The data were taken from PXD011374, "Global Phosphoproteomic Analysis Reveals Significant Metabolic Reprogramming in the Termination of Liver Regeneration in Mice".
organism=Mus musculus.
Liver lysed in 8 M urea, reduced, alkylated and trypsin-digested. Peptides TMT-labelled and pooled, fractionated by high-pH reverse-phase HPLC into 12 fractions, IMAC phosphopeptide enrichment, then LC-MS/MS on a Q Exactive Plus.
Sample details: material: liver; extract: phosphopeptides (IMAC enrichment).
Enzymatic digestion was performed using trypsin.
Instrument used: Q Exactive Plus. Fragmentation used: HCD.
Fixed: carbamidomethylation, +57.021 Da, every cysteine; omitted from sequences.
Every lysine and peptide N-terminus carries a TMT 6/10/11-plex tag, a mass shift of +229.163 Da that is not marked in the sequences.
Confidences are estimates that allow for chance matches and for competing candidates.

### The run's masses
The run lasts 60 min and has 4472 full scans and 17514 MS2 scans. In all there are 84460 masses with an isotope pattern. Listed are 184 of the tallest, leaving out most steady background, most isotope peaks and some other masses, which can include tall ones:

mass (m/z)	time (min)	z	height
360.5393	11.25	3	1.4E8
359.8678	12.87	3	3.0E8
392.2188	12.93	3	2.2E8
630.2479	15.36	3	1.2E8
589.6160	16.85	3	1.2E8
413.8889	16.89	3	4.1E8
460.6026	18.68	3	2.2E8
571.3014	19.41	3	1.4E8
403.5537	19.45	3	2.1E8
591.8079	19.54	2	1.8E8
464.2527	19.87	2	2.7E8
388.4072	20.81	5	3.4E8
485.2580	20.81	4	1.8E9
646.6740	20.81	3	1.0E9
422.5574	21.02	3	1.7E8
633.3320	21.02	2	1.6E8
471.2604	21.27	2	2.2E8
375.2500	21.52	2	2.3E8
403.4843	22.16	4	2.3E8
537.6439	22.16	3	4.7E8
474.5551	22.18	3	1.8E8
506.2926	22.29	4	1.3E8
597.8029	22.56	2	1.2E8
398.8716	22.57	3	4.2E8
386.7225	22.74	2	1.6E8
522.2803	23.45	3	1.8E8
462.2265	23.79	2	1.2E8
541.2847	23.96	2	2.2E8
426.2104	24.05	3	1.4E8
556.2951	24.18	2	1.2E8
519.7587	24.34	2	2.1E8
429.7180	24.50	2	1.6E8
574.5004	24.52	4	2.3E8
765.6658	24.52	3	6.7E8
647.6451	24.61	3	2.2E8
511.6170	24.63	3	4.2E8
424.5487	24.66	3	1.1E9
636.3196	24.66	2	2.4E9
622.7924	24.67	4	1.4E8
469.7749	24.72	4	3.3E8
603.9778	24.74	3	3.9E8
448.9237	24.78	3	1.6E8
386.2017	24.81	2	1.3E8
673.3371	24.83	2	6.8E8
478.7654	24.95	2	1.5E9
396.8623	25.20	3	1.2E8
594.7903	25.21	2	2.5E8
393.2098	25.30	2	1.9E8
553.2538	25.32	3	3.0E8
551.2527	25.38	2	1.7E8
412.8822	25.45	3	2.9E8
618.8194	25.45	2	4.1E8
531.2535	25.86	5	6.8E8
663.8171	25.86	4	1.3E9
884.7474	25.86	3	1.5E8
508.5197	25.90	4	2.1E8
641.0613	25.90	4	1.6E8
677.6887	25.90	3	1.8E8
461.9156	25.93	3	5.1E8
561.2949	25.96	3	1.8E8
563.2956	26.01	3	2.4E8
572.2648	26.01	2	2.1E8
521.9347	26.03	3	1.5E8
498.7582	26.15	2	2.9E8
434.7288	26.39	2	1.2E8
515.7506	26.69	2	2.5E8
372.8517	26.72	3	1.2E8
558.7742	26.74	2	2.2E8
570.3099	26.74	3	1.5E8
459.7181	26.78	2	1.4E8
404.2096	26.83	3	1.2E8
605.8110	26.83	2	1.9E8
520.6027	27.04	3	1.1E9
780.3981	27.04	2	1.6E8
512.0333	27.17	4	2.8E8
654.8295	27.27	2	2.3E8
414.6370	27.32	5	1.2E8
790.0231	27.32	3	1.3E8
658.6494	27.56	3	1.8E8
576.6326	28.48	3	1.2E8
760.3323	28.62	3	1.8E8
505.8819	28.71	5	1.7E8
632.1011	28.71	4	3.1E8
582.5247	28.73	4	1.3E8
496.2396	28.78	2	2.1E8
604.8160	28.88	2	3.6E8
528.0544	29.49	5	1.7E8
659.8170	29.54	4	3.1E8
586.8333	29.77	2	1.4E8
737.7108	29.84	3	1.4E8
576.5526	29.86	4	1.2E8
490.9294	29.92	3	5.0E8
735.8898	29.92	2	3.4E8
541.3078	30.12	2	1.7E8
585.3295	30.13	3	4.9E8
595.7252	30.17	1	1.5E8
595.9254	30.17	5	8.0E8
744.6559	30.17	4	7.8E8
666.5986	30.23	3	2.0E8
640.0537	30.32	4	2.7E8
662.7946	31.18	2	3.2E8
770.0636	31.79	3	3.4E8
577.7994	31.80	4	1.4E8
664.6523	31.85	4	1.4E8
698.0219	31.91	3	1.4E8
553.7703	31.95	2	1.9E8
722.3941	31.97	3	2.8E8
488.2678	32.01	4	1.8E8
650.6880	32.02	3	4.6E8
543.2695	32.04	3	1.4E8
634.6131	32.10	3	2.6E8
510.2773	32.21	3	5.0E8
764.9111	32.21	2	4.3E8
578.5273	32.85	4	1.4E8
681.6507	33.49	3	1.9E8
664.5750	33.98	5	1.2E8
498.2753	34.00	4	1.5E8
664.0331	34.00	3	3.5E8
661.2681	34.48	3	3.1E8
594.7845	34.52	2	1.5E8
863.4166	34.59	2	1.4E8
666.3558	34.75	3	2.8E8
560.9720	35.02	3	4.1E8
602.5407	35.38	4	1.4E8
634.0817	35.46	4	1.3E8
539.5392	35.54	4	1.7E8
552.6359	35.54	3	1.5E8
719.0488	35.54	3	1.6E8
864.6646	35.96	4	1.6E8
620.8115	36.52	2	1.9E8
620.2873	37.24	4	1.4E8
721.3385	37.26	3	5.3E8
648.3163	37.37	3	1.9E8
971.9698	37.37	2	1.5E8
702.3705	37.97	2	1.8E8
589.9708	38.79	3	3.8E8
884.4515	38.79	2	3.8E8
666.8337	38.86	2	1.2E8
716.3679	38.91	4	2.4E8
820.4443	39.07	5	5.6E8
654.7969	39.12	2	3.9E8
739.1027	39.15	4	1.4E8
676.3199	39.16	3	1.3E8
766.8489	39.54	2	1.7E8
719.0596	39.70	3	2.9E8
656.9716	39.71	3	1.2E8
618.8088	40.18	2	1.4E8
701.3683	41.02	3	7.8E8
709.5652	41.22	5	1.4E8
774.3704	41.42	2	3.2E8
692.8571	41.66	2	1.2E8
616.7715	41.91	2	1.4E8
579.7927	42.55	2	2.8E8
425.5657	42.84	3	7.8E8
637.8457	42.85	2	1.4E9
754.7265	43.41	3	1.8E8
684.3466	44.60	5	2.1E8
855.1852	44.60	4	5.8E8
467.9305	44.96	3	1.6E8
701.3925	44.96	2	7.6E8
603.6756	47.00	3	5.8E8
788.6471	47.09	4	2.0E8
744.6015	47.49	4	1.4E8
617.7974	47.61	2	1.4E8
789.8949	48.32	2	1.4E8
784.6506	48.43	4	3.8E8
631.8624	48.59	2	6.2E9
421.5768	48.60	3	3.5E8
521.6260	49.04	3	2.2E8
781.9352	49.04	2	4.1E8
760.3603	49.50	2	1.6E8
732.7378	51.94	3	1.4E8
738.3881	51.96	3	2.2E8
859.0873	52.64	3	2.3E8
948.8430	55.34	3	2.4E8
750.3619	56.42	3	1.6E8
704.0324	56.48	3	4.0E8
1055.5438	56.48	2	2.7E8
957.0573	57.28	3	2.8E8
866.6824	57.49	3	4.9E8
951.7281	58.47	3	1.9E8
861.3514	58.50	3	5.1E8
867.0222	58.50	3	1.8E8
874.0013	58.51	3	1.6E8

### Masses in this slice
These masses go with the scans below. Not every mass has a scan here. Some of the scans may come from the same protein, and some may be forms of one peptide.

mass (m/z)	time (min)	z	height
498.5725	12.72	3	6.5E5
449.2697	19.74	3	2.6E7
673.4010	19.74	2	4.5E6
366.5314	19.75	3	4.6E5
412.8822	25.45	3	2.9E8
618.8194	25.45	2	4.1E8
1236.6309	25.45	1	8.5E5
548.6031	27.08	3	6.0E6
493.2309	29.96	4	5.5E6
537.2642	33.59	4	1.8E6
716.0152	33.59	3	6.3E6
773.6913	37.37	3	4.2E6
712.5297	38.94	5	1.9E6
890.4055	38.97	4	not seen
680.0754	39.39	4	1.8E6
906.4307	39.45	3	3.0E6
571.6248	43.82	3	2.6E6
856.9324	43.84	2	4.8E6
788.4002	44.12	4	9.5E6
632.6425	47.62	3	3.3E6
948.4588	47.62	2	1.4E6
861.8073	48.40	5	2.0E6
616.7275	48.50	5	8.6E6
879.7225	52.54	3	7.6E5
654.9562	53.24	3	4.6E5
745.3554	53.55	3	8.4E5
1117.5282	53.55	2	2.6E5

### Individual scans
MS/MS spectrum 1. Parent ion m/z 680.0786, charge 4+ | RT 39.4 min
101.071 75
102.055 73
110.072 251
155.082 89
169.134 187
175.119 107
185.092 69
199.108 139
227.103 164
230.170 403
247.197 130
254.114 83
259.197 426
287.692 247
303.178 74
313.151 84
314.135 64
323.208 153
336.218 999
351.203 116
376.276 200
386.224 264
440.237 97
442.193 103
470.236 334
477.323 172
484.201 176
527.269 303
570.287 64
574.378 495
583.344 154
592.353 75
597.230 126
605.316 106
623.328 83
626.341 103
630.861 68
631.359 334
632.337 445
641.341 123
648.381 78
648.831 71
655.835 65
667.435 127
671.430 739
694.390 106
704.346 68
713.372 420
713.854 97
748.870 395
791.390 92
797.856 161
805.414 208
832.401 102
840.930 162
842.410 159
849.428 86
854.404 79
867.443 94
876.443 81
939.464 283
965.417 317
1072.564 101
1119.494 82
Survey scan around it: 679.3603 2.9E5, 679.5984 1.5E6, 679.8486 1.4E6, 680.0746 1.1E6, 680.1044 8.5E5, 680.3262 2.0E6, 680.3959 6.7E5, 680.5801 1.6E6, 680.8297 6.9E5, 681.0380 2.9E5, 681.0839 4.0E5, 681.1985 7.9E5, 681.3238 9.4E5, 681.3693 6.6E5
Peak assignments: {"175.119": "y1", "303.178": "y2", "440.237": "y3", "527.269": "y4", "626.341": "y5", "713.372": "y6", "842.410": "y7", "939.464": "y8", "470.236": "y8++", "797.856": "b13++", "854.404": "b14++", "876.443": "b7-H3PO4", "1072.564": "b9-H3PO4", "605.316": "b10-H3PO4++", "648.831": "b11-H3PO4++", "748.870": "b13-H3PO4++", "805.414": "b14-H3PO4++", "840.930": "b15-H3PO4++", "314.135": "internal PES", "101.071": "Imm-Q", "102.055": "Imm-E", "110.072": "Imm-H", "230.170": "whole tag"}
Top candidate: QSASFGS(ph)PVHSEALAPESVSHQR
ID confidence: 0.45
Alternatives: QS(ph)ASFGSPVHSEALAPESVSHQR, 0.30; QSAS(ph)FGSPVHSEALAPESVSHQR, 0.25
From: MKIAA4127 protein (Bltp3a, Q570Z6)

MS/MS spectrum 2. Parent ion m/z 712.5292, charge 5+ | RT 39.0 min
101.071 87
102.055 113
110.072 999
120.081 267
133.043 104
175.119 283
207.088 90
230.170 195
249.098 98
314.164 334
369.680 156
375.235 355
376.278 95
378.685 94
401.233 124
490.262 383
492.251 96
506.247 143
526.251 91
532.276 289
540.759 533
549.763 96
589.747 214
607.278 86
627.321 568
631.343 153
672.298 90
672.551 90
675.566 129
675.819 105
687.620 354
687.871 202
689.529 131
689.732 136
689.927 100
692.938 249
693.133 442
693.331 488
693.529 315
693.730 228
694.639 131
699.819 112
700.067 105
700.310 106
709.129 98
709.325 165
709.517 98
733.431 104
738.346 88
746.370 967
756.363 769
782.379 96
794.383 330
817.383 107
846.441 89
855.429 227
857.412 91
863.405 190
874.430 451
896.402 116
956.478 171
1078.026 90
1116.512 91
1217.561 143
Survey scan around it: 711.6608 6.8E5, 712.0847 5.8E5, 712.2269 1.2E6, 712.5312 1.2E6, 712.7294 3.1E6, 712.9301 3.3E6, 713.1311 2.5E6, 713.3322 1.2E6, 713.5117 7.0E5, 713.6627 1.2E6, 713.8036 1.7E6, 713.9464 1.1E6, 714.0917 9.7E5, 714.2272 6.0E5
Peak assignments: {"175.119": "y1", "375.235": "y3", "490.262": "y4", "627.321": "y5", "314.164": "y5++", "756.363": "y6", "378.685": "y6++", "855.429": "y7", "956.478": "y8", "1116.512": "y9", "1217.561": "y10", "1078.026": "y18++", "794.383": "y20+++", "401.233": "b2", "532.276": "b3", "631.343": "b4", "746.370": "b5", "874.430": "b6", "506.247": "b7++", "589.747": "b8++", "694.639": "b16+++", "738.346": "y6-H2O", "369.680": "y6-H2O++", "540.759": "b8-H3PO4++", "692.938": "parent-H3PO4^5", "709.129": "parent-NH3^5", "101.071": "Imm-Q", "102.055": "Imm-E", "110.072": "Imm-H", "120.081": "Imm-F", "133.043": "Imm-C(cam)", "230.170": "whole tag", "693.133": "parent-H3PO4^5 iso1", "693.331": "parent-H3PO4^5 iso2", "693.529": "parent-H3PO4^5 iso3", "709.325": "parent-NH3^5 iso1"}
Top candidate: GNMVDQHS(ph)PEEGTRPHFITCTVEHDSIR
ID confidence: 0.95
From: Selenocysteine lyase (Scly, Q9JLI6)

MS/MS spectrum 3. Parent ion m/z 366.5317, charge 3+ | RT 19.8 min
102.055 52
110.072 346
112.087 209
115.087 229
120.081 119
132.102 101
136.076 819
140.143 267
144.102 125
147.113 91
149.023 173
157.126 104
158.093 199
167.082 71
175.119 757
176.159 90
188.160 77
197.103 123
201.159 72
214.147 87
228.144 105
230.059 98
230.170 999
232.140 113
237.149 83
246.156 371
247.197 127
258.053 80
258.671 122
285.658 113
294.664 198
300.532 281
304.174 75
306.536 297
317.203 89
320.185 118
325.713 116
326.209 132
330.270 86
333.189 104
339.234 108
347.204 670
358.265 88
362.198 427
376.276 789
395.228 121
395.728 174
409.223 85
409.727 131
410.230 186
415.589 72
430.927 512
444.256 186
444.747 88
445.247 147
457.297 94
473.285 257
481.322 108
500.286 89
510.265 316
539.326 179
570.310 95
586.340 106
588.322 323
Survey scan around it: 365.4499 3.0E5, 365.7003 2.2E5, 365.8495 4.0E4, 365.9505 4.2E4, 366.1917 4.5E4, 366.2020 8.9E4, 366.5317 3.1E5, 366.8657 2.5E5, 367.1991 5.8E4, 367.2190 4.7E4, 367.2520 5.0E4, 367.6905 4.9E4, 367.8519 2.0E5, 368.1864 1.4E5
Peak assignments: {"175.119": "y1", "409.223": "y3", "510.265": "y4", "473.285": "b3", "588.322": "b4", "158.093": "y1-NH3", "570.310": "b4-H2O", "112.087": "Imm-R-NH3", "120.081": "Imm-F", "230.170": "whole tag"}
Top candidate: VSGDTSFR
ID confidence: 0.95
From: Protocadherin-8 (Pcdh8, Q7TSK3)

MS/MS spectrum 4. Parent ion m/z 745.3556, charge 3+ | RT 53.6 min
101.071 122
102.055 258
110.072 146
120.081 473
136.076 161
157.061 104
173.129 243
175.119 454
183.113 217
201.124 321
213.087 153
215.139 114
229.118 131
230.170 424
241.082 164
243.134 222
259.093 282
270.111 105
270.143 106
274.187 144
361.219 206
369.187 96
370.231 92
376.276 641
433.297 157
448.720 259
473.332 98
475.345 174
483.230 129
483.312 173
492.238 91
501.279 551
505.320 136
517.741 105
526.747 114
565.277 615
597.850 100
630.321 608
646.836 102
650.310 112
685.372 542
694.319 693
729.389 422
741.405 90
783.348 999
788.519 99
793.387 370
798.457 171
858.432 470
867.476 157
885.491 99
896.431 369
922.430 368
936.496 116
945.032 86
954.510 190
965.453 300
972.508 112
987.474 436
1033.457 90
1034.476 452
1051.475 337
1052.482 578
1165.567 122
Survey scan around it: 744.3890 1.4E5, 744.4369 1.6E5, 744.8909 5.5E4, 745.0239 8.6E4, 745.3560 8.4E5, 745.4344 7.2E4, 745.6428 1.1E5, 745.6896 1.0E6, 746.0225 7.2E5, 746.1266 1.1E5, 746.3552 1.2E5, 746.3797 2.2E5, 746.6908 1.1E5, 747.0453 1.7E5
Peak assignments: {"175.119": "y1", "274.187": "y2", "361.219": "y3", "565.277": "y5", "694.319": "y6", "793.387": "y7", "922.430": "y8", "1051.475": "y9", "783.348": "b5", "896.431": "b6", "501.279": "y5-CH4SO", "630.321": "y6-CH4SO", "729.389": "y7-CH4SO", "858.432": "y8-CH4SO", "987.474": "y9-CH4SO", "1033.457": "y9-H2O", "370.231": "b2-H3PO4", "483.312": "b3-H3PO4", "650.310": "b4-H2O", "685.372": "b5-H3PO4", "798.457": "b6-H3PO4", "885.491": "b7-H3PO4", "965.453": "b7-H2O", "1052.482": "b8-H2O", "1165.567": "b9-H2O", "173.129": "internal LS-CO", "183.113": "internal LS-H2O", "201.124": "internal LS", "215.139": "internal LE-CO", "229.118": "internal DL", "241.082": "internal EE-H2O", "243.134": "internal LE", "259.093": "internal EE", "102.055": "Imm-E", "230.170": "whole tag"}
Top candidate: AS(ph)LSDLSSLEEVEGM(ox)SVR
ID confidence: 0.95
From: E3 ubiquitin-protein ligase RNF34 (Rnf34, Q99KR6)

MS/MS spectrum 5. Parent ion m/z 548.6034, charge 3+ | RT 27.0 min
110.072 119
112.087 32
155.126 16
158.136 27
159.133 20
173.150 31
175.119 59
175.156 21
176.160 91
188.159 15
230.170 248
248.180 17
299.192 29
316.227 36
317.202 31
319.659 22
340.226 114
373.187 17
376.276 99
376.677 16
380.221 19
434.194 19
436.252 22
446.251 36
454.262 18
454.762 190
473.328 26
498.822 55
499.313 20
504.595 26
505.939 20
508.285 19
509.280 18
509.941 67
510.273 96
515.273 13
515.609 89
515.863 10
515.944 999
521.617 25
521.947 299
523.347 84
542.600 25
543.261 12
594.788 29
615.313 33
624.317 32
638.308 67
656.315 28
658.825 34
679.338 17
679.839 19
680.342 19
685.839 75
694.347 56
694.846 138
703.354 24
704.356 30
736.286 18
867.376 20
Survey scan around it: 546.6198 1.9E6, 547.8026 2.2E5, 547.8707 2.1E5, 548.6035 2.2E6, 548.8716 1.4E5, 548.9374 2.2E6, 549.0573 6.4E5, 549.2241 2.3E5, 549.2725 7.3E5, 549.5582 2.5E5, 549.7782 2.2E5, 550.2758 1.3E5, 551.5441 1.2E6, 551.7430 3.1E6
Peak assignments: {"376.276": "y1", "523.347": "y2", "340.226": "y3++", "454.762": "y5++", "317.202": "b1", "454.262": "b2", "736.286": "b4", "446.251": "y5-NH3++", "615.313": "y8-H3PO4++", "436.252": "b2-H2O", "638.308": "b4-H3PO4", "319.659": "b4-H3PO4++", "376.677": "b5-H3PO4++", "867.376": "b6-H3PO4", "434.194": "b6-H3PO4++", "515.944": "parent-H3PO4+++", "542.600": "parent-H2O+++", "110.072": "Imm-H", "112.087": "Imm-R-NH3", "230.170": "whole tag"}
Top candidate: SHS(ph)DNDRFK
ID confidence: 0.98
From: Serine/arginine-rich splicing factor 10 (Srsf10, Q9R0U0)

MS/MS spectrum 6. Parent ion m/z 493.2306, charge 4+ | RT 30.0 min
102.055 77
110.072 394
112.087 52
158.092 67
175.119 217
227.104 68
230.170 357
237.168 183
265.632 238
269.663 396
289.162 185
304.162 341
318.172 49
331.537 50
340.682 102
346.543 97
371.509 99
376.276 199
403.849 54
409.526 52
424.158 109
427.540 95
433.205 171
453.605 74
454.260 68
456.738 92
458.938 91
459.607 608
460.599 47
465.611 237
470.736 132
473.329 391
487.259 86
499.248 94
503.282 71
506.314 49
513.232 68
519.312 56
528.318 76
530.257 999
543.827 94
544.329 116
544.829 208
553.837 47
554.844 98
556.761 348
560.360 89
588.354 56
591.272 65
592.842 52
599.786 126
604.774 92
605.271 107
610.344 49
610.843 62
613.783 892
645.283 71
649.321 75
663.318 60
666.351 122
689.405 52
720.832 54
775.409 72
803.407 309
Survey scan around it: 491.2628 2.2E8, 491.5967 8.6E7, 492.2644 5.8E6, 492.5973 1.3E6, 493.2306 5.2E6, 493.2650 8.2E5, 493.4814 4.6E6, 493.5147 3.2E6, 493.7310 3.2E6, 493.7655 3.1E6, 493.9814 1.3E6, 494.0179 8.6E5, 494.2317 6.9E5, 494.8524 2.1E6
Peak assignments: {"175.119": "y1", "304.162": "y2", "433.205": "y3", "530.257": "y4", "265.632": "y4++", "645.283": "y5", "503.282": "b2", "666.351": "b3", "803.407": "b4", "470.736": "b5++", "499.248": "b6++", "556.761": "b7++", "371.509": "b7+++", "613.783": "b8++", "409.526": "b8+++", "663.318": "b9++", "720.832": "b10++", "158.092": "y1-NH3", "604.774": "b8-H2O++", "605.271": "b8-NH3++", "775.409": "a4", "227.104": "internal PE", "424.158": "internal HGDN", "102.055": "Imm-E", "110.072": "Imm-H", "112.087": "Imm-R-NH3", "230.170": "whole tag"}
Top candidate: ICYHHGDNVDPEER
ID confidence: 0.99
From: Peroxisomal sarcosine oxidase (Pipox, Q9D826)

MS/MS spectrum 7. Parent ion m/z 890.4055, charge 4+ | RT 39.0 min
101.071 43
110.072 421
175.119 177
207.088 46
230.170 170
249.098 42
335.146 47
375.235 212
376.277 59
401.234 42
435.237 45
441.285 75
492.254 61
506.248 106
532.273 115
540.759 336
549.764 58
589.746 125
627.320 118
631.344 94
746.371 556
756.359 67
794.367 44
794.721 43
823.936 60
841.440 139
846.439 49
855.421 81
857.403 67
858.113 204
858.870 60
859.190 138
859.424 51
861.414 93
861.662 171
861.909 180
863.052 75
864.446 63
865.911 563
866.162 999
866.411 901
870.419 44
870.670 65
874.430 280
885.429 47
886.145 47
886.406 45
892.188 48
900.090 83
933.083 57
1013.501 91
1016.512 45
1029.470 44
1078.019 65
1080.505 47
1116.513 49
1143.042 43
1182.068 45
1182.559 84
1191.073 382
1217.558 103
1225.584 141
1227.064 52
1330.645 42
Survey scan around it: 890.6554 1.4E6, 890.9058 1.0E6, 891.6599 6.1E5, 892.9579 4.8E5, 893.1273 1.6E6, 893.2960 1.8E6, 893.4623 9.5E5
The same neutral mass as scan 2, at another charge and at about the same time. Shared peaks include that scan's b8++, y1, y3, y5, y6, y9, y10 and y18++.
Peak assignments: {"175.119": "y1", "375.235": "y3", "627.320": "y5", "756.359": "y6", "1116.513": "y9", "1217.558": "y10", "1330.645": "y11", "1013.501": "y17++", "1078.019": "y18++", "1191.073": "y20++", "401.234": "b2", "532.273": "b3", "631.344": "b4", "746.371": "b5", "874.430": "b6", "506.248": "b7++", "589.746": "b8++", "1182.068": "y20-H2O++", "1182.559": "y20-NH3++", "1225.584": "y21-H3PO4++", "857.403": "b6-NH3", "1080.505": "b8-H3PO4", "540.759": "b8-H3PO4++", "846.439": "a6", "865.911": "parent-H3PO4++++", "886.145": "parent-NH3++++", "101.071": "Imm-Q", "110.072": "Imm-H", "230.170": "whole tag", "866.162": "parent-H3PO4++++ iso1", "866.411": "parent-H3PO4++++ iso2"}
Top candidate: GNMVDQHS(ph)PEEGTRPHFITCTVEHDSIR
ID confidence: 0.99
From: Selenocysteine lyase (Scly, Q9JLI6)

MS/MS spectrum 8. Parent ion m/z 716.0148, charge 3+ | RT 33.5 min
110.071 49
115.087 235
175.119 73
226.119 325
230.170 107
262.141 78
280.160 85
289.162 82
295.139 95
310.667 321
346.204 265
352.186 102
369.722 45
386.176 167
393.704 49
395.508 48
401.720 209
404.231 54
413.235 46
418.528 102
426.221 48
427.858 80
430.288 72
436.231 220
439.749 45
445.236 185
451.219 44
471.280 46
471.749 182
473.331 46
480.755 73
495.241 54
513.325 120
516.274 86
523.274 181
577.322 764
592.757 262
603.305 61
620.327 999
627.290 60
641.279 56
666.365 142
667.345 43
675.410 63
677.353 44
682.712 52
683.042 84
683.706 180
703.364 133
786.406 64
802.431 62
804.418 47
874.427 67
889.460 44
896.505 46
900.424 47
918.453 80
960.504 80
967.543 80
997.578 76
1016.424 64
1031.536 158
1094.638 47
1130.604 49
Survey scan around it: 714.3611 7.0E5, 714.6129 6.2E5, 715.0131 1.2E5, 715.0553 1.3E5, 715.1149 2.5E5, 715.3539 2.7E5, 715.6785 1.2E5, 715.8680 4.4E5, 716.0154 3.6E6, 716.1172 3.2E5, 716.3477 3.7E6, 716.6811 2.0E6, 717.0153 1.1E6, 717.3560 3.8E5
Peak assignments: {"175.119": "y1", "289.162": "y2", "426.221": "y3", "523.274": "y4", "262.141": "y4++", "620.327": "y5", "310.667": "y5++", "1016.424": "y8", "430.288": "b2", "577.322": "b3", "802.431": "b5", "889.460": "b6", "960.504": "b7", "1031.536": "b8", "1130.604": "b9", "603.305": "y5-NH3", "703.364": "y6-H3PO4", "352.186": "y6-H3PO4++", "804.418": "y7-H3PO4", "918.453": "y8-H3PO4", "513.325": "b3-CH4SO", "896.505": "b7-CH4SO", "967.543": "b8-CH4SO", "226.119": "internal PQ", "110.071": "Imm-H", "230.170": "whole tag"}
Top candidate: LSM(ox)PQSAAVNTT(ph)PPHNR
ID confidence: 0.99
From: Ral GTPase-activating protein subunit beta (Ralgapb, Q8BQZ4)

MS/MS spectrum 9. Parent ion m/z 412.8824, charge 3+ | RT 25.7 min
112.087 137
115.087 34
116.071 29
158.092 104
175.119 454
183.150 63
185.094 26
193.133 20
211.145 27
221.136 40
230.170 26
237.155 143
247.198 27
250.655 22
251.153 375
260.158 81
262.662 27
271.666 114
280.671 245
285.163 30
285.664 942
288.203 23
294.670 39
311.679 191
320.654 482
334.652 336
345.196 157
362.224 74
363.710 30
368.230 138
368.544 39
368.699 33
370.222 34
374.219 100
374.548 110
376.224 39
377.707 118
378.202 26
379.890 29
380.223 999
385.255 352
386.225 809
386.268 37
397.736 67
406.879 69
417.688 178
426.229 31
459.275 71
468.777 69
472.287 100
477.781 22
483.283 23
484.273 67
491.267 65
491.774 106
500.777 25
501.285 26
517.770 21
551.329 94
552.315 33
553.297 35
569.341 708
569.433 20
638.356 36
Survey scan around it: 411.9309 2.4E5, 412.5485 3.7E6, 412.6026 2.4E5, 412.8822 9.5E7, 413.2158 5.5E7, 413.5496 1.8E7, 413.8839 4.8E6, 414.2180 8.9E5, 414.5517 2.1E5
Peak assignments: {"175.119": "y1", "288.203": "y2", "385.255": "y3", "193.133": "y3++", "472.287": "y4", "569.341": "y5", "345.196": "b1", "251.153": "b2++", "334.652": "b3++", "158.092": "y1-NH3", "368.230": "y3-NH3", "551.329": "y5-H2O", "552.315": "y5-NH3", "638.356": "y6-H3PO4", "397.736": "y7-H3PO4++", "484.273": "b2-NH3", "285.664": "b3-H3PO4++", "377.707": "b5-H3PO4++", "417.688": "b5-H2O++", "426.229": "b6-H3PO4++", "380.223": "parent-H3PO4+++", "406.879": "parent-H2O+++", "183.150": "internal PL-CO", "185.094": "internal PS", "211.145": "internal PL", "112.087": "Imm-R-NH3", "230.170": "whole tag"}
Top candidate: DRS(ph)PSPLR
ID confidence: 0.99
From: Calcium-regulated heat stable protein 1 (Carhsp1, Q9CR86)

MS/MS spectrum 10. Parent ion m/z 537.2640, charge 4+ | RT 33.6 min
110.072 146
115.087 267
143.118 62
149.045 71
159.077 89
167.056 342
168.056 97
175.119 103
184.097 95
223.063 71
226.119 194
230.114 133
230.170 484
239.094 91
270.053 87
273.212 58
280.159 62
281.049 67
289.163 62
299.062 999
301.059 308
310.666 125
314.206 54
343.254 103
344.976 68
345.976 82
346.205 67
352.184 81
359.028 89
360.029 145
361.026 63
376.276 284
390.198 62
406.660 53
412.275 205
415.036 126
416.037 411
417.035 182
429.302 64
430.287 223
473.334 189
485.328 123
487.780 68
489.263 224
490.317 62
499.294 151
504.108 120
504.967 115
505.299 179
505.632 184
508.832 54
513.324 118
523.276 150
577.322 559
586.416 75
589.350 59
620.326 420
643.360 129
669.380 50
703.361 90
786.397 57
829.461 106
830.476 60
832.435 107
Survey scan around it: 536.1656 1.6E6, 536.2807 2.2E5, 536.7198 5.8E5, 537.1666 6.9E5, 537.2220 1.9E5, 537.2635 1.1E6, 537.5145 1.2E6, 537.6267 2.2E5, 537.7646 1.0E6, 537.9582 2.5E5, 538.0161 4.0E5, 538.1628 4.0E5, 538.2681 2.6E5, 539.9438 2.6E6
The same neutral mass as scan 8, in a different charge state and at about the same time. Recurring here: that scan's b2, b3, y1, y2, y4, y5 and y5++.
Peak assignments: {"175.119": "y1", "289.163": "y2", "523.276": "y4", "620.326": "y5", "310.666": "y5++", "343.254": "b1", "430.287": "b2", "577.322": "b3", "703.361": "y6-H3PO4", "352.184": "y6-H3PO4++", "412.275": "b2-H2O", "513.324": "b3-CH4SO", "230.114": "internal SAA", "110.072": "Imm-H", "230.170": "whole tag"}
Top candidate: LSM(ox)PQSAAVNTT(ph)PPHNR
ID confidence: 0.95
From: Ral GTPase-activating protein subunit beta (Ralgapb, Q8BQZ4)

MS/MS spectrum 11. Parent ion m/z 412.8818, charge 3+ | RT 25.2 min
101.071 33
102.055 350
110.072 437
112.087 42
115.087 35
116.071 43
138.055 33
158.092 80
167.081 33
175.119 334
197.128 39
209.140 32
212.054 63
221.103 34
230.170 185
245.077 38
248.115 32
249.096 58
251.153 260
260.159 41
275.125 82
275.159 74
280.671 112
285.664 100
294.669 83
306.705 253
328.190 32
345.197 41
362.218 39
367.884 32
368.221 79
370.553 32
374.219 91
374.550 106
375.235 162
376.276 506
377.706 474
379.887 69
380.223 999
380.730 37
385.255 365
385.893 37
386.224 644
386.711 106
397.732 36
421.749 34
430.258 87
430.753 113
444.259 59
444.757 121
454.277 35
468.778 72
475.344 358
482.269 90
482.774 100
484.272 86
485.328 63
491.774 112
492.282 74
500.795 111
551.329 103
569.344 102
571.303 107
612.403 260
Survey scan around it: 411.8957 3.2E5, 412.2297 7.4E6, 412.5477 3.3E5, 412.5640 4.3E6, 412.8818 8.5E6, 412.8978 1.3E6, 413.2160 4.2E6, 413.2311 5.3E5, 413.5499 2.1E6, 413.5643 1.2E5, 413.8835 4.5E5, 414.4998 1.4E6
Same precursor as scan 9. A modification may sit on another residue here, which would move the fragments between the two sites. The peaks in common include scan 9's b1, b2++, y1 and y3.
Peak assignments: {"175.119": "y1", "385.255": "y3", "345.197": "b1", "251.153": "b2++", "294.669": "b3++", "158.092": "y1-NH3", "454.277": "y4-H3PO4", "551.329": "y5-H3PO4", "397.732": "y7-H3PO4++", "484.272": "b2-NH3", "571.303": "b3-NH3", "285.664": "b3-H2O++", "377.706": "b5-H3PO4++", "482.774": "b7-H3PO4++", "380.223": "parent-H3PO4+++", "112.087": "Imm-R-NH3", "230.170": "whole tag"}
Top candidate: DRSPS(ph)PLR
ID confidence: 0.95
From: Calcium-regulated heat stable protein 1 (Carhsp1, Q9CR86)

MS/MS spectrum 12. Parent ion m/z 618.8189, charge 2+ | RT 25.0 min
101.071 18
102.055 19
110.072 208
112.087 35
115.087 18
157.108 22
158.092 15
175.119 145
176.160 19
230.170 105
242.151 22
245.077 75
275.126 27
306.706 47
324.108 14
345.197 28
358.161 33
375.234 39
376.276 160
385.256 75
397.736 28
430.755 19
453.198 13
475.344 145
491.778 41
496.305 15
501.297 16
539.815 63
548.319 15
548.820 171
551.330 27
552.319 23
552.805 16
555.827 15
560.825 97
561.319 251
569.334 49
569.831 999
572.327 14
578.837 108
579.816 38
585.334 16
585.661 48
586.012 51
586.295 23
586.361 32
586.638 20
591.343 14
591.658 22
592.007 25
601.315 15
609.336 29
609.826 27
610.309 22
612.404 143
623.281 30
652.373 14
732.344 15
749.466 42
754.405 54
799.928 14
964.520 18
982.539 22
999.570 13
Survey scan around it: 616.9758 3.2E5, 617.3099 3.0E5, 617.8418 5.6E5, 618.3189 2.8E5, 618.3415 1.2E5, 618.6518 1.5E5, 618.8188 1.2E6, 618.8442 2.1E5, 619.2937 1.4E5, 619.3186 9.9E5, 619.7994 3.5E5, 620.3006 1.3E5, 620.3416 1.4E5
Same neutral mass as scan 11, in a different charge state and at about the same time. A modification may sit on another residue here, which would move the fragments between the two sites. Recurring here: that scan's b1, y1 and y3.
Peak assignments: {"175.119": "y1", "385.256": "y3", "569.334": "y5", "345.197": "b1", "501.297": "b2", "157.108": "y1-H2O", "158.092": "y1-NH3", "551.330": "y5-H2O", "552.319": "y5-NH3", "397.736": "y7-H3PO4++", "754.405": "b5-H3PO4", "569.831": "parent-H3PO4++", "610.309": "parent-NH3++", "112.087": "Imm-R-NH3", "230.170": "whole tag"}
Top candidate: DRS(ph)PSPLR
ID confidence: 0.90
Alternatives: DRSPS(ph)PLR, 0.05
From: Calcium-regulated heat stable protein 1 (Carhsp1, Q9CR86)

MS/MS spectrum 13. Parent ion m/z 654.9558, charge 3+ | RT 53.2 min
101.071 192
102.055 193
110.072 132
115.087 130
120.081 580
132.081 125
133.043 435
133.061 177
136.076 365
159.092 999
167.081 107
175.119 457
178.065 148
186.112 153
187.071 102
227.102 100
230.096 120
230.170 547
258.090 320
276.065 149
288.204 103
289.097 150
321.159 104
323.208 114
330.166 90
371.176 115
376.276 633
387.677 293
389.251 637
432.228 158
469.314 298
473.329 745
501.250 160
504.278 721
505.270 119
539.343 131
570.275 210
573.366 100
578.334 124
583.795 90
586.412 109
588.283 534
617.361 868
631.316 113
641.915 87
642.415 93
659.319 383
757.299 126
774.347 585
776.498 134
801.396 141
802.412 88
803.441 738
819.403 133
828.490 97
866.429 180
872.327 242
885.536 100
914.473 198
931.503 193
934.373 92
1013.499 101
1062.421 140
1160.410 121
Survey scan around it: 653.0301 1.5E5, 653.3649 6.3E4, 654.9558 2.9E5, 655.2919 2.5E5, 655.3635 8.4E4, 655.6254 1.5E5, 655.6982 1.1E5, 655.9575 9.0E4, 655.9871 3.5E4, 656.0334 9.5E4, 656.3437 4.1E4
Peak assignments: {"175.119": "y1", "288.204": "y2", "389.251": "y3", "504.278": "y4", "617.361": "y5", "803.441": "y6", "931.503": "y7", "432.228": "b2", "757.299": "b5", "872.327": "b6", "1160.410": "b8", "914.473": "y7-NH3", "501.250": "b3-H3PO4", "588.283": "b4-H3PO4", "659.319": "b5-H3PO4", "774.347": "b6-H3PO4", "934.373": "b7-H3PO4", "1062.421": "b8-H3PO4", "187.071": "internal AD", "276.065": "internal DC", "289.097": "internal CQ", "330.166": "internal LDT", "101.071": "Imm-Q", "133.043": "Imm-C(cam)", "159.092": "Imm-W", "230.170": "whole tag"}
Top candidate: SDS(ph)SADCQWLDTLR
ID confidence: 0.85
Alternatives: SDSS(ph)ADCQWLDTLR, 0.10
From: Mitogen-activated protein kinase kinase kinase 20 (Map3k20, Q9ESL4)

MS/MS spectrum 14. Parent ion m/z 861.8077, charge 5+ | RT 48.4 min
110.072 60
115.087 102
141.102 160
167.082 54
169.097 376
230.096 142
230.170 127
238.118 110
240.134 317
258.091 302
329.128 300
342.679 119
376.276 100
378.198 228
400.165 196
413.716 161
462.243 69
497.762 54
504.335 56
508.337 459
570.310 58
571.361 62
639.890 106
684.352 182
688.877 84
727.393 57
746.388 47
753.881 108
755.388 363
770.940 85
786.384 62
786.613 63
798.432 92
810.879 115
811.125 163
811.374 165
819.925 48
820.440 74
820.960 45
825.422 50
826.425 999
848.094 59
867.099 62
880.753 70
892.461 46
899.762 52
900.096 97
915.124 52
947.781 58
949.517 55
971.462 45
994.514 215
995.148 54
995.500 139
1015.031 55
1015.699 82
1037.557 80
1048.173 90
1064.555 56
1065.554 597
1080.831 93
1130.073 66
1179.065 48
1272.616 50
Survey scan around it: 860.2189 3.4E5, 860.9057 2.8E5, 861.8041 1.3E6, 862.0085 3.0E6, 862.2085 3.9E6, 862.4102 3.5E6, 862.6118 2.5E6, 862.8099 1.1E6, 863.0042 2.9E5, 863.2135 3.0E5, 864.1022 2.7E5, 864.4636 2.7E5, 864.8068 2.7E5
Peak assignments: {"376.276": "y1", "504.335": "y2", "508.337": "y5++", "688.877": "y8++", "746.388": "y9++", "819.925": "y10++", "1179.065": "y16++", "786.384": "y16+++", "880.753": "y19+++", "899.762": "y20+++", "947.781": "y22+++", "971.462": "y23+++", "1080.831": "y26+++", "570.310": "b4", "684.352": "b6", "755.388": "b7", "826.425": "b8", "994.514": "b10", "1065.554": "b11", "571.361": "y7-H3PO4++", "639.890": "y8-H3PO4++", "770.940": "y10-H3PO4++", "949.517": "y13-H3PO4++", "1015.031": "y14-H3PO4++", "1130.073": "y16-H3PO4++", "727.393": "a7", "798.432": "a8", "1037.557": "a11", "141.102": "internal AP-CO", "169.097": "internal AP", "230.096": "internal PC-CO", "240.134": "internal AAP", "258.091": "internal PC", "329.128": "internal APC", "400.165": "internal FDH", "110.072": "Imm-H", "230.170": "whole tag", "900.096": "y20+++ iso1"}
Top candidate: GGPEGGAAPAAPCAAGSGPADTEMEEVFDHGS(ph)PGKQK
ID confidence: 0.99
From: SWI/SNF-related matrix-associated actin-dependent regulator of chromatin subfamily A member 5 (Smarca5, Q91ZW3)

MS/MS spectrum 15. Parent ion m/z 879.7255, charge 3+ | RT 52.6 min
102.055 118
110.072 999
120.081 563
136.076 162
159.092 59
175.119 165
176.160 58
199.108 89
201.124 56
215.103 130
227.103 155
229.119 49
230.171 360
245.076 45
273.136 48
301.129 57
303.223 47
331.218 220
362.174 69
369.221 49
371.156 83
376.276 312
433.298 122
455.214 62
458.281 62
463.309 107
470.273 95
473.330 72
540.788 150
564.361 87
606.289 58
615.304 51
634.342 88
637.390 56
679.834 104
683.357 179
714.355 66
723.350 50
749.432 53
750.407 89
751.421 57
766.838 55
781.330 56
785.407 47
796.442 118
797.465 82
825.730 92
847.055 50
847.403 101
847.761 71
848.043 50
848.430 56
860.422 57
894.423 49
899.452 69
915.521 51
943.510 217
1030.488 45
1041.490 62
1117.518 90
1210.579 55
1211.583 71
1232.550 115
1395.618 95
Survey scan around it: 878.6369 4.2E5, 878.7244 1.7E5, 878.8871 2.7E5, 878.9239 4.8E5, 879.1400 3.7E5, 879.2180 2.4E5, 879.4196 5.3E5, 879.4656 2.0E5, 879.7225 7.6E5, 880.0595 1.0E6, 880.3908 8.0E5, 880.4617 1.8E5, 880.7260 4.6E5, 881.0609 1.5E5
Peak assignments: {"175.119": "y1", "331.218": "b1", "781.330": "b5", "894.423": "b6", "1041.490": "b7", "1030.488": "y9-CH4SO", "1232.550": "y11-CH4SO", "1395.618": "y12-CH4SO", "683.357": "b5-H3PO4", "796.442": "b6-H3PO4", "943.510": "b7-H3PO4", "540.788": "b8-H3PO4++", "679.834": "b10-H3PO4++", "723.350": "b11-H3PO4++", "1117.518": "b18-H3PO4++", "303.223": "a1", "847.055": "parent-H3PO4+++", "201.124": "internal DL-CO", "229.119": "internal DL", "273.136": "internal HY-CO", "301.129": "internal HY", "110.072": "Imm-H", "120.081": "Imm-F", "136.076": "Imm-Y", "159.092": "Imm-W", "230.171": "whole tag"}
Top candidate: TPS(ph)ADLFHYDSM(ox)NAVNWGMR
ID confidence: 0.65
Alternatives: TPS(ph)ADLFHYDSMNAVNWGM(ox)R, 0.25
From: Actin-binding LIM protein 3 (Ablim3, Q69ZX8)

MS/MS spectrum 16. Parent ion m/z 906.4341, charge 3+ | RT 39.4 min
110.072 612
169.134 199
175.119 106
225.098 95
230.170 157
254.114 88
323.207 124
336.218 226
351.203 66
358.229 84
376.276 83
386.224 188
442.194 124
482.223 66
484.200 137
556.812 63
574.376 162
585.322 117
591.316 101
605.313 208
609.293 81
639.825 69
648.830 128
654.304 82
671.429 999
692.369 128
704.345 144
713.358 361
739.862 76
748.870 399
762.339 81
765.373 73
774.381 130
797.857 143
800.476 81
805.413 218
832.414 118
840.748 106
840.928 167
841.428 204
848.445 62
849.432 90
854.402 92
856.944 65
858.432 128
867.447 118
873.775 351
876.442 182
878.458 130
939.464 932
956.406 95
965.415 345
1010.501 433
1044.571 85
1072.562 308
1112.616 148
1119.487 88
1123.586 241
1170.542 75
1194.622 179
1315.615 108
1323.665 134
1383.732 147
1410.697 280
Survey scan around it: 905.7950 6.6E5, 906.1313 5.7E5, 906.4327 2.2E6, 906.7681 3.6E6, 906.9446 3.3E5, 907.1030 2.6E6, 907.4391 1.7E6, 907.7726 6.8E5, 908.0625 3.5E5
Peak assignments: {"175.119": "y1", "939.464": "y8", "1010.501": "y9", "1123.586": "y10", "1194.622": "y11", "1323.665": "y12", "1410.697": "y13", "774.381": "y14++", "358.229": "b1", "1170.542": "b9", "654.304": "b10++", "762.339": "b12++", "797.857": "b13++", "854.402": "b14++", "765.373": "y14-H2O++", "585.322": "b4-H3PO4", "876.442": "b7-H3PO4", "956.406": "b7-H2O", "1072.562": "b9-H3PO4", "605.313": "b10-H3PO4++", "648.830": "b11-H3PO4++", "748.870": "b13-H3PO4++", "805.413": "b14-H3PO4++", "840.928": "b15-H3PO4++", "873.775": "parent-H3PO4+++", "225.098": "internal HS", "110.072": "Imm-H", "230.170": "whole tag", "841.428": "b15-H3PO4++ iso1"}
Top candidate: QS(ph)ASFGSPVHSEALAPESVSHQR
ID confidence: 0.50
Alternatives: QSAS(ph)FGSPVHSEALAPESVSHQR, 0.40; QSASFGS(ph)PVHSEALAPESVSHQR, 0.10
From: MKIAA4127 protein (Bltp3a, Q570Z6)

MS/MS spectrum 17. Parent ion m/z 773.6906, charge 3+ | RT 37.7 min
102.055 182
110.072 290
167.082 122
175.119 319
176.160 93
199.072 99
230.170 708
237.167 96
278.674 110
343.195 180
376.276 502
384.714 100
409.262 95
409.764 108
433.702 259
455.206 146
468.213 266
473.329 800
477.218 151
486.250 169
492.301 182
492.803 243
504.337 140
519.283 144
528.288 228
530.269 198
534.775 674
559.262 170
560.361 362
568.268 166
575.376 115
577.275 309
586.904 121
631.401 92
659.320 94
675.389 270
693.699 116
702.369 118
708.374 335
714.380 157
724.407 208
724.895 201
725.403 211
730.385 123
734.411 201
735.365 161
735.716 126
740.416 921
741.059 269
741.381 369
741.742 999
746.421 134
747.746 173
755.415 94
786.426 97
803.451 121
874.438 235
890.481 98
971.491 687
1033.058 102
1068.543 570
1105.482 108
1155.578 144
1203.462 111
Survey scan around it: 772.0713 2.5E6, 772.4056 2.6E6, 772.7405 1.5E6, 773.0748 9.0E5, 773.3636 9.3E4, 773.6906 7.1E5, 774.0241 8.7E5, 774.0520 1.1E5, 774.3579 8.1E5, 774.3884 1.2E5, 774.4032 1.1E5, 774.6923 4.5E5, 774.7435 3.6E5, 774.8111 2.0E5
Peak assignments: {"175.119": "y1", "530.269": "y5", "730.385": "y7", "874.438": "y9", "971.491": "y10", "486.250": "y10++", "1068.543": "y11", "534.775": "y11++", "1155.578": "y12", "278.674": "b3-H3PO4++", "343.195": "b4-H3PO4++", "433.702": "b5-H3PO4++", "477.218": "b6-H3PO4++", "577.275": "b8-H3PO4++", "102.055": "Imm-E", "230.170": "whole tag"}
Top candidate: RTS(ph)ET(ph)SISPPGSSIGSPNR
ID confidence: 0.40
Alternatives: RTS(ph)ETS(ph)ISPPGSSIGSPNR, 0.30; RT(ph)SET(ph)SISPPGSSIGSPNR, 0.15; RT(ph)SETS(ph)ISPPGSSIGSPNR, 0.10
From: Actin-binding LIM protein 3 (Ablim3, Q69ZX8)

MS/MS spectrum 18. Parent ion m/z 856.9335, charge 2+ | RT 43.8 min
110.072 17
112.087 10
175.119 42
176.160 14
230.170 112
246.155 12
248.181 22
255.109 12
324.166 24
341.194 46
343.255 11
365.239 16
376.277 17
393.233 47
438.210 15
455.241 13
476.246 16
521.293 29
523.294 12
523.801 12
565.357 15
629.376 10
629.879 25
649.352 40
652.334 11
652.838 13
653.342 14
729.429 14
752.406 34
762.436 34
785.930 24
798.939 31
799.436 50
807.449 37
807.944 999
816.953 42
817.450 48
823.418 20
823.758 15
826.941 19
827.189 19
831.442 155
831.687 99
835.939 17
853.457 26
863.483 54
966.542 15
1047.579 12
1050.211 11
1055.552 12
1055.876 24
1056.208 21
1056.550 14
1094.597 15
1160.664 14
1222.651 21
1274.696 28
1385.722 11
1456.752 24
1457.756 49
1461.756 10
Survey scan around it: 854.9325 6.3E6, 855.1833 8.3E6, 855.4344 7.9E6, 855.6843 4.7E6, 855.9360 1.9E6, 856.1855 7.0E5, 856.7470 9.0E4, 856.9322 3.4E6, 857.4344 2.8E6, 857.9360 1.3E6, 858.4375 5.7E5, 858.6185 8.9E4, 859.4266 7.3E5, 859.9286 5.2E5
Peak assignments: {"175.119": "y1", "393.233": "b1", "521.293": "b2", "649.352": "b3", "762.436": "b4", "863.483": "b5", "1160.664": "b8", "1274.696": "b9", "341.194": "y3-H3PO4", "455.241": "y4-H3PO4", "752.406": "y7-H3PO4", "853.457": "y8-H3PO4", "966.542": "y9-H3PO4", "1094.597": "y10-H3PO4", "1222.651": "y11-H3PO4", "365.239": "a1", "807.944": "parent-H3PO4++", "112.087": "Imm-R-NH3", "230.170": "whole tag"}
Top candidate: YQQITPSINPS(ph)R
ID confidence: 0.99
From: Mitogen-activated protein kinase kinase kinase 20 (Map3k20, Q9ESL4)

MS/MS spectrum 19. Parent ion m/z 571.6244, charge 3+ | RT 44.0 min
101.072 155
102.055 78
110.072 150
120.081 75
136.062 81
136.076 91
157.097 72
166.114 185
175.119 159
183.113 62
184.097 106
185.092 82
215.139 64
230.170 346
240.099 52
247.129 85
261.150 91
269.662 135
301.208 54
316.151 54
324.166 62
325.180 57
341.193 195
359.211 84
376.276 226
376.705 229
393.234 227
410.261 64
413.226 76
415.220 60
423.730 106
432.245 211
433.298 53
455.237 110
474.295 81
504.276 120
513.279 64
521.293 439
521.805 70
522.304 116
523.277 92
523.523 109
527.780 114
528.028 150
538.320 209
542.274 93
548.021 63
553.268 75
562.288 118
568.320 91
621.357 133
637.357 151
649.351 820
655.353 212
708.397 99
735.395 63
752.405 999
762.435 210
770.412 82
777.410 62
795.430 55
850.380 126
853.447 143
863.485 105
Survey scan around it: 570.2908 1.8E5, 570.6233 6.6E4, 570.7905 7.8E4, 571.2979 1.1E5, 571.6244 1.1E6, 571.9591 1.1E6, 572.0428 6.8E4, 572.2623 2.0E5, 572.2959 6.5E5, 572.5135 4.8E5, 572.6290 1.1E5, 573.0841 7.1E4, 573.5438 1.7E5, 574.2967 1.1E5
The same neutral mass as scan 18, at another charge and at about the same time. Shared peaks include that scan's b1, b2, b3, b4, b5 and y1.
Peak assignments: {"175.119": "y1", "850.380": "y7", "393.234": "b1", "521.293": "b2", "649.351": "b3", "762.435": "b4", "863.485": "b5", "341.193": "y3-H3PO4", "455.237": "y4-H3PO4", "568.320": "y5-H3PO4", "655.353": "y6-H3PO4", "752.405": "y7-H3PO4", "376.705": "y7-H3PO4++", "853.447": "y8-H3PO4", "621.357": "a3", "157.097": "internal PS-CO", "185.092": "internal PS", "215.139": "internal IT", "101.072": "Imm-Q", "136.076": "Imm-Y", "230.170": "whole tag"}
Top candidate: YQQITPSINPS(ph)R
ID confidence: 0.99
From: Mitogen-activated protein kinase kinase kinase 20 (Map3k20, Q9ESL4)

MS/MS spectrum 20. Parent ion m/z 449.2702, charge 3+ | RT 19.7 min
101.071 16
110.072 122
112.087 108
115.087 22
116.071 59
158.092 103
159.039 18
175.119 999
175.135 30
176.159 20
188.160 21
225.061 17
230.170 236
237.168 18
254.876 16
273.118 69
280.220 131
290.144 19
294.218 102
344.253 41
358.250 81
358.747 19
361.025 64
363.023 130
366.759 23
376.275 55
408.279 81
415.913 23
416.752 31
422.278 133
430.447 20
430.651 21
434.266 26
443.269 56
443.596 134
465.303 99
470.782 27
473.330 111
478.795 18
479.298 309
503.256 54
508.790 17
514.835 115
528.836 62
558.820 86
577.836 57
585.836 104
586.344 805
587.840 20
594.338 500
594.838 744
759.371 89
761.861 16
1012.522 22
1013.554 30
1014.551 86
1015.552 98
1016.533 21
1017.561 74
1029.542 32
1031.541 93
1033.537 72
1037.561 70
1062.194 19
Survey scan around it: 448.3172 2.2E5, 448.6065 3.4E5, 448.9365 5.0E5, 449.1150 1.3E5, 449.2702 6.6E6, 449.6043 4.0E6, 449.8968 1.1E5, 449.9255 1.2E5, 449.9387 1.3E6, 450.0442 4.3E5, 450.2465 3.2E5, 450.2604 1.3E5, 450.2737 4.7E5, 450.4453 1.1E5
Peak assignments: {"175.119": "y1", "290.144": "y2", "503.256": "y4", "759.371": "y6", "294.218": "b1++", "358.250": "b2++", "422.278": "b3++", "479.298": "b4++", "528.836": "b5++", "586.344": "b6++", "158.092": "y1-NH3", "273.118": "y2-NH3", "470.782": "b4-NH3++", "577.836": "b6-NH3++", "443.269": "parent-H2O+++", "443.596": "parent-NH3+++", "101.071": "Imm-Q", "112.087": "Imm-R-NH3", "230.170": "whole tag"}
Top candidate: KQQNVDR
ID confidence: 0.99
From: Dehydrogenase/reductase SDR family member 4 (Dhrs4, Q99LB2)

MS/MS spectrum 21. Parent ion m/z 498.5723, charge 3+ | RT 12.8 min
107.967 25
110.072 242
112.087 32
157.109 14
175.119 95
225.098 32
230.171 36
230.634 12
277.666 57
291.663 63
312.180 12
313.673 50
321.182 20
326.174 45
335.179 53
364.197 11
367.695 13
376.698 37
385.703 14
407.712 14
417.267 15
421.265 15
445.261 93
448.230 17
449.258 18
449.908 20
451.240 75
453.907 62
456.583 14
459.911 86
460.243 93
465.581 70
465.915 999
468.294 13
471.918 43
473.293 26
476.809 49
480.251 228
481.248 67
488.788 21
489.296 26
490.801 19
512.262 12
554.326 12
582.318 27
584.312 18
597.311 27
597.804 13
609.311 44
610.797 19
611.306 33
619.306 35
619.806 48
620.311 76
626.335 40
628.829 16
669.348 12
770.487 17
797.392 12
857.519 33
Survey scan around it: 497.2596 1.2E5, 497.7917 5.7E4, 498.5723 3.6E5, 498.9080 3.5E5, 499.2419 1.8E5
Peak assignments: {"175.119": "y1", "230.634": "y3++", "445.261": "b2", "582.318": "b3", "291.663": "b3++", "669.348": "b4", "335.179": "b4++", "385.703": "b5++", "157.109": "y1-H2O", "626.335": "y5-H3PO4", "313.673": "y5-H3PO4++", "364.197": "y6-H3PO4++", "407.712": "y7-H3PO4++", "326.174": "b4-H2O++", "376.698": "b5-H2O++", "611.306": "b9-H3PO4++", "417.267": "a2", "554.326": "a3", "465.915": "parent-H3PO4+++", "225.098": "internal HS", "110.072": "Imm-H", "112.087": "Imm-R-NH3", "230.171": "whole tag"}
Top candidate: SQHSTPS(ph)RER
ID confidence: 0.90
Alternatives: SQHST(ph)PSRER, 0.05
From: Mitogen-activated protein kinase kinase kinase 20 (Map3k20, Q9ESL4)

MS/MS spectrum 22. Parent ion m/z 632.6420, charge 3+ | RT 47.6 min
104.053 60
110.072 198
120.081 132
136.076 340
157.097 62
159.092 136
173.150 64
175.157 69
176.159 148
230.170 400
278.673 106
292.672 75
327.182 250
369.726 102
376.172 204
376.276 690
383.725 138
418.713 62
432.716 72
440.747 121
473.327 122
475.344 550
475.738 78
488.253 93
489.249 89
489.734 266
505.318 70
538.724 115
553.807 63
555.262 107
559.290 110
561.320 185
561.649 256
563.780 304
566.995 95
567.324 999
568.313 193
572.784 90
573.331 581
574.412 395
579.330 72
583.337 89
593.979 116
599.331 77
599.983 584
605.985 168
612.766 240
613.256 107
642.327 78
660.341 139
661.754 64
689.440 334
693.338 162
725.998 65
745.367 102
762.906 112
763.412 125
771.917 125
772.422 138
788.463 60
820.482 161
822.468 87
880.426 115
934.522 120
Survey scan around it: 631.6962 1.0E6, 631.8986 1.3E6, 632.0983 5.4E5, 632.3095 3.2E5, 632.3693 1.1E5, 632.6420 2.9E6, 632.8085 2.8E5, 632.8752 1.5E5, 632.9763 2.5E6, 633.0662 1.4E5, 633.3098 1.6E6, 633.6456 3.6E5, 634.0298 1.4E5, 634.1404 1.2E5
Peak assignments: {"376.276": "y1", "475.344": "y2", "574.412": "y3", "689.440": "y4", "820.482": "y5", "934.522": "y6", "538.724": "b6++", "661.754": "b8++", "292.672": "b3-H3PO4++", "376.172": "b4-H3PO4++", "432.716": "b5-H3PO4++", "489.734": "b6-H3PO4++", "612.766": "b8-H3PO4++", "599.983": "parent-H3PO4+++", "104.053": "Imm-M", "230.170": "whole tag"}
Top candidate: S(ph)RES(ph)LNMDVVK
ID confidence: 0.99
From: Kinesin light chain 1 (Klc1, O88447)

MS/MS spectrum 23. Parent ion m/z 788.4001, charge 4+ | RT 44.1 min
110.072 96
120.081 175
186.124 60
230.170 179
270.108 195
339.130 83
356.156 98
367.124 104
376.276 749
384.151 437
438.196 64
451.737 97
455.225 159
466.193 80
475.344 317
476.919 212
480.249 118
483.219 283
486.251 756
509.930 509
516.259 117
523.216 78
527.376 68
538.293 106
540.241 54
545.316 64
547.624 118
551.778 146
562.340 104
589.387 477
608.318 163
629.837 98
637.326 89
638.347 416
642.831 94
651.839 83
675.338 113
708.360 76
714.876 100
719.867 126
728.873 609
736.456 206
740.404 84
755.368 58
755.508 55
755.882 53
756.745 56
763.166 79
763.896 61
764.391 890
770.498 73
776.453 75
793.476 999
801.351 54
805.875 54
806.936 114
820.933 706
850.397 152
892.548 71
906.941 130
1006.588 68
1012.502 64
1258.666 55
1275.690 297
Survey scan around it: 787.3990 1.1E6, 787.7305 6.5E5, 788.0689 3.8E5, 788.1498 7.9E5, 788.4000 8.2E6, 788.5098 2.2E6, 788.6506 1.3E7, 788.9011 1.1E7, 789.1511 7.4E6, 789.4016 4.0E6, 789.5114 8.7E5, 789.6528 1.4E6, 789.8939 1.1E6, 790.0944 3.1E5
Peak assignments: -
Top candidate: unknown

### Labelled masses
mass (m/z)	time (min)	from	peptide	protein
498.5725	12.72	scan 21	SQHSTPS(ph)RER (site uncertain)	Map3k20
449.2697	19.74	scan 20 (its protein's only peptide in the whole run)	KQQNVDR	Dhrs4 (rests on one peptide)
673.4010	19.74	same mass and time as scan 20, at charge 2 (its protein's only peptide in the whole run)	KQQNVDR	Dhrs4 (rests on one peptide)
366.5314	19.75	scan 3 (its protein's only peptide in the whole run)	VSGDTSFR	Pcdh8 (rests on one peptide)
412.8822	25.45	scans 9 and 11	DRS(ph)PSPLR	Carhsp1
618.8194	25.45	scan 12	DRS(ph)PSPLR (site uncertain)	Carhsp1
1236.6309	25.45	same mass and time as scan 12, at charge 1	DRS(ph)PSPLR (site uncertain)	Carhsp1
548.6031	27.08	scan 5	SHS(ph)DNDRFK	Srsf10
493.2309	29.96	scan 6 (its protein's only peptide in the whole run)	ICYHHGDNVDPEER	Pipox (rests on one peptide)
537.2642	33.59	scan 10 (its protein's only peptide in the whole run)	LSM(ox)PQSAAVNTT(ph)PPHNR	Ralgapb (rests on one peptide)
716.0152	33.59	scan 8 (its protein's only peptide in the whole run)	LSM(ox)PQSAAVNTT(ph)PPHNR	Ralgapb (rests on one peptide)
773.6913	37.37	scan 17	RTS(ph)ET(ph)SISPPGSSIGSPNR (site uncertain)	Ablim3
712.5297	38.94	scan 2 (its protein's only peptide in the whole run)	GNMVDQHS(ph)PEEGTRPHFITCTVEHDSIR	Scly (rests on one peptide)
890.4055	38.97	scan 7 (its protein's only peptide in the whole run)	GNMVDQHS(ph)PEEGTRPHFITCTVEHDSIR	Scly (rests on one peptide)
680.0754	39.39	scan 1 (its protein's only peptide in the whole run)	QSASFGS(ph)PVHSEALAPESVSHQR (site uncertain)	Bltp3a (rests on one peptide)
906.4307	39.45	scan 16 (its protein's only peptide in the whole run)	QS(ph)ASFGSPVHSEALAPESVSHQR (site uncertain)	Bltp3a (rests on one peptide)
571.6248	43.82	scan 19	YQQITPSINPS(ph)R	Map3k20
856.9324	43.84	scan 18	YQQITPSINPS(ph)R	Map3k20
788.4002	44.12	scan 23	unassigned	-
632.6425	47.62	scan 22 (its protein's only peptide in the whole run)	S(ph)RES(ph)LNMDVVK	Klc1 (rests on one peptide)
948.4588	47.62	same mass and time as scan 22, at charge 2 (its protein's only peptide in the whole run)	S(ph)RES(ph)LNMDVVK	Klc1 (rests on one peptide)
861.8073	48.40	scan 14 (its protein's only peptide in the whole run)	GGPEGGAAPAAPCAAGSGPADTEMEEVFDHGS(ph)PGKQK	Smarca5 (rests on one peptide)
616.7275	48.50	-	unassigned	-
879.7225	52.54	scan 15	TPS(ph)ADLFHYDSM(ox)NAVNWGMR (site uncertain)	Ablim3
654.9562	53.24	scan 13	SDS(ph)SADCQWLDTLR (site uncertain)	Map3k20
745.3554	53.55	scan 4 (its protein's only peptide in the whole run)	AS(ph)LSDLSSLEEVEGM(ox)SVR	Rnf34 (rests on one peptide)
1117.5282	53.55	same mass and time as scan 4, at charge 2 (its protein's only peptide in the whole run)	AS(ph)LSDLSSLEEVEGM(ox)SVR	Rnf34 (rests on one peptide)

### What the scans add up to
- Scans 13, 18, 19 and 21: 3 peptides of Mitogen-activated protein kinase kinase kinase 20 (Map3k20, Q9ESL4). These scans cover residues 565-578, 624-635 and 700-709 of its 802 residues.
- Scans 15 and 17: 2 peptides of Actin-binding LIM protein 3 (Ablim3, Q69ZX8). These scans cover residues 275-293 and 596-615 of its 682 residues.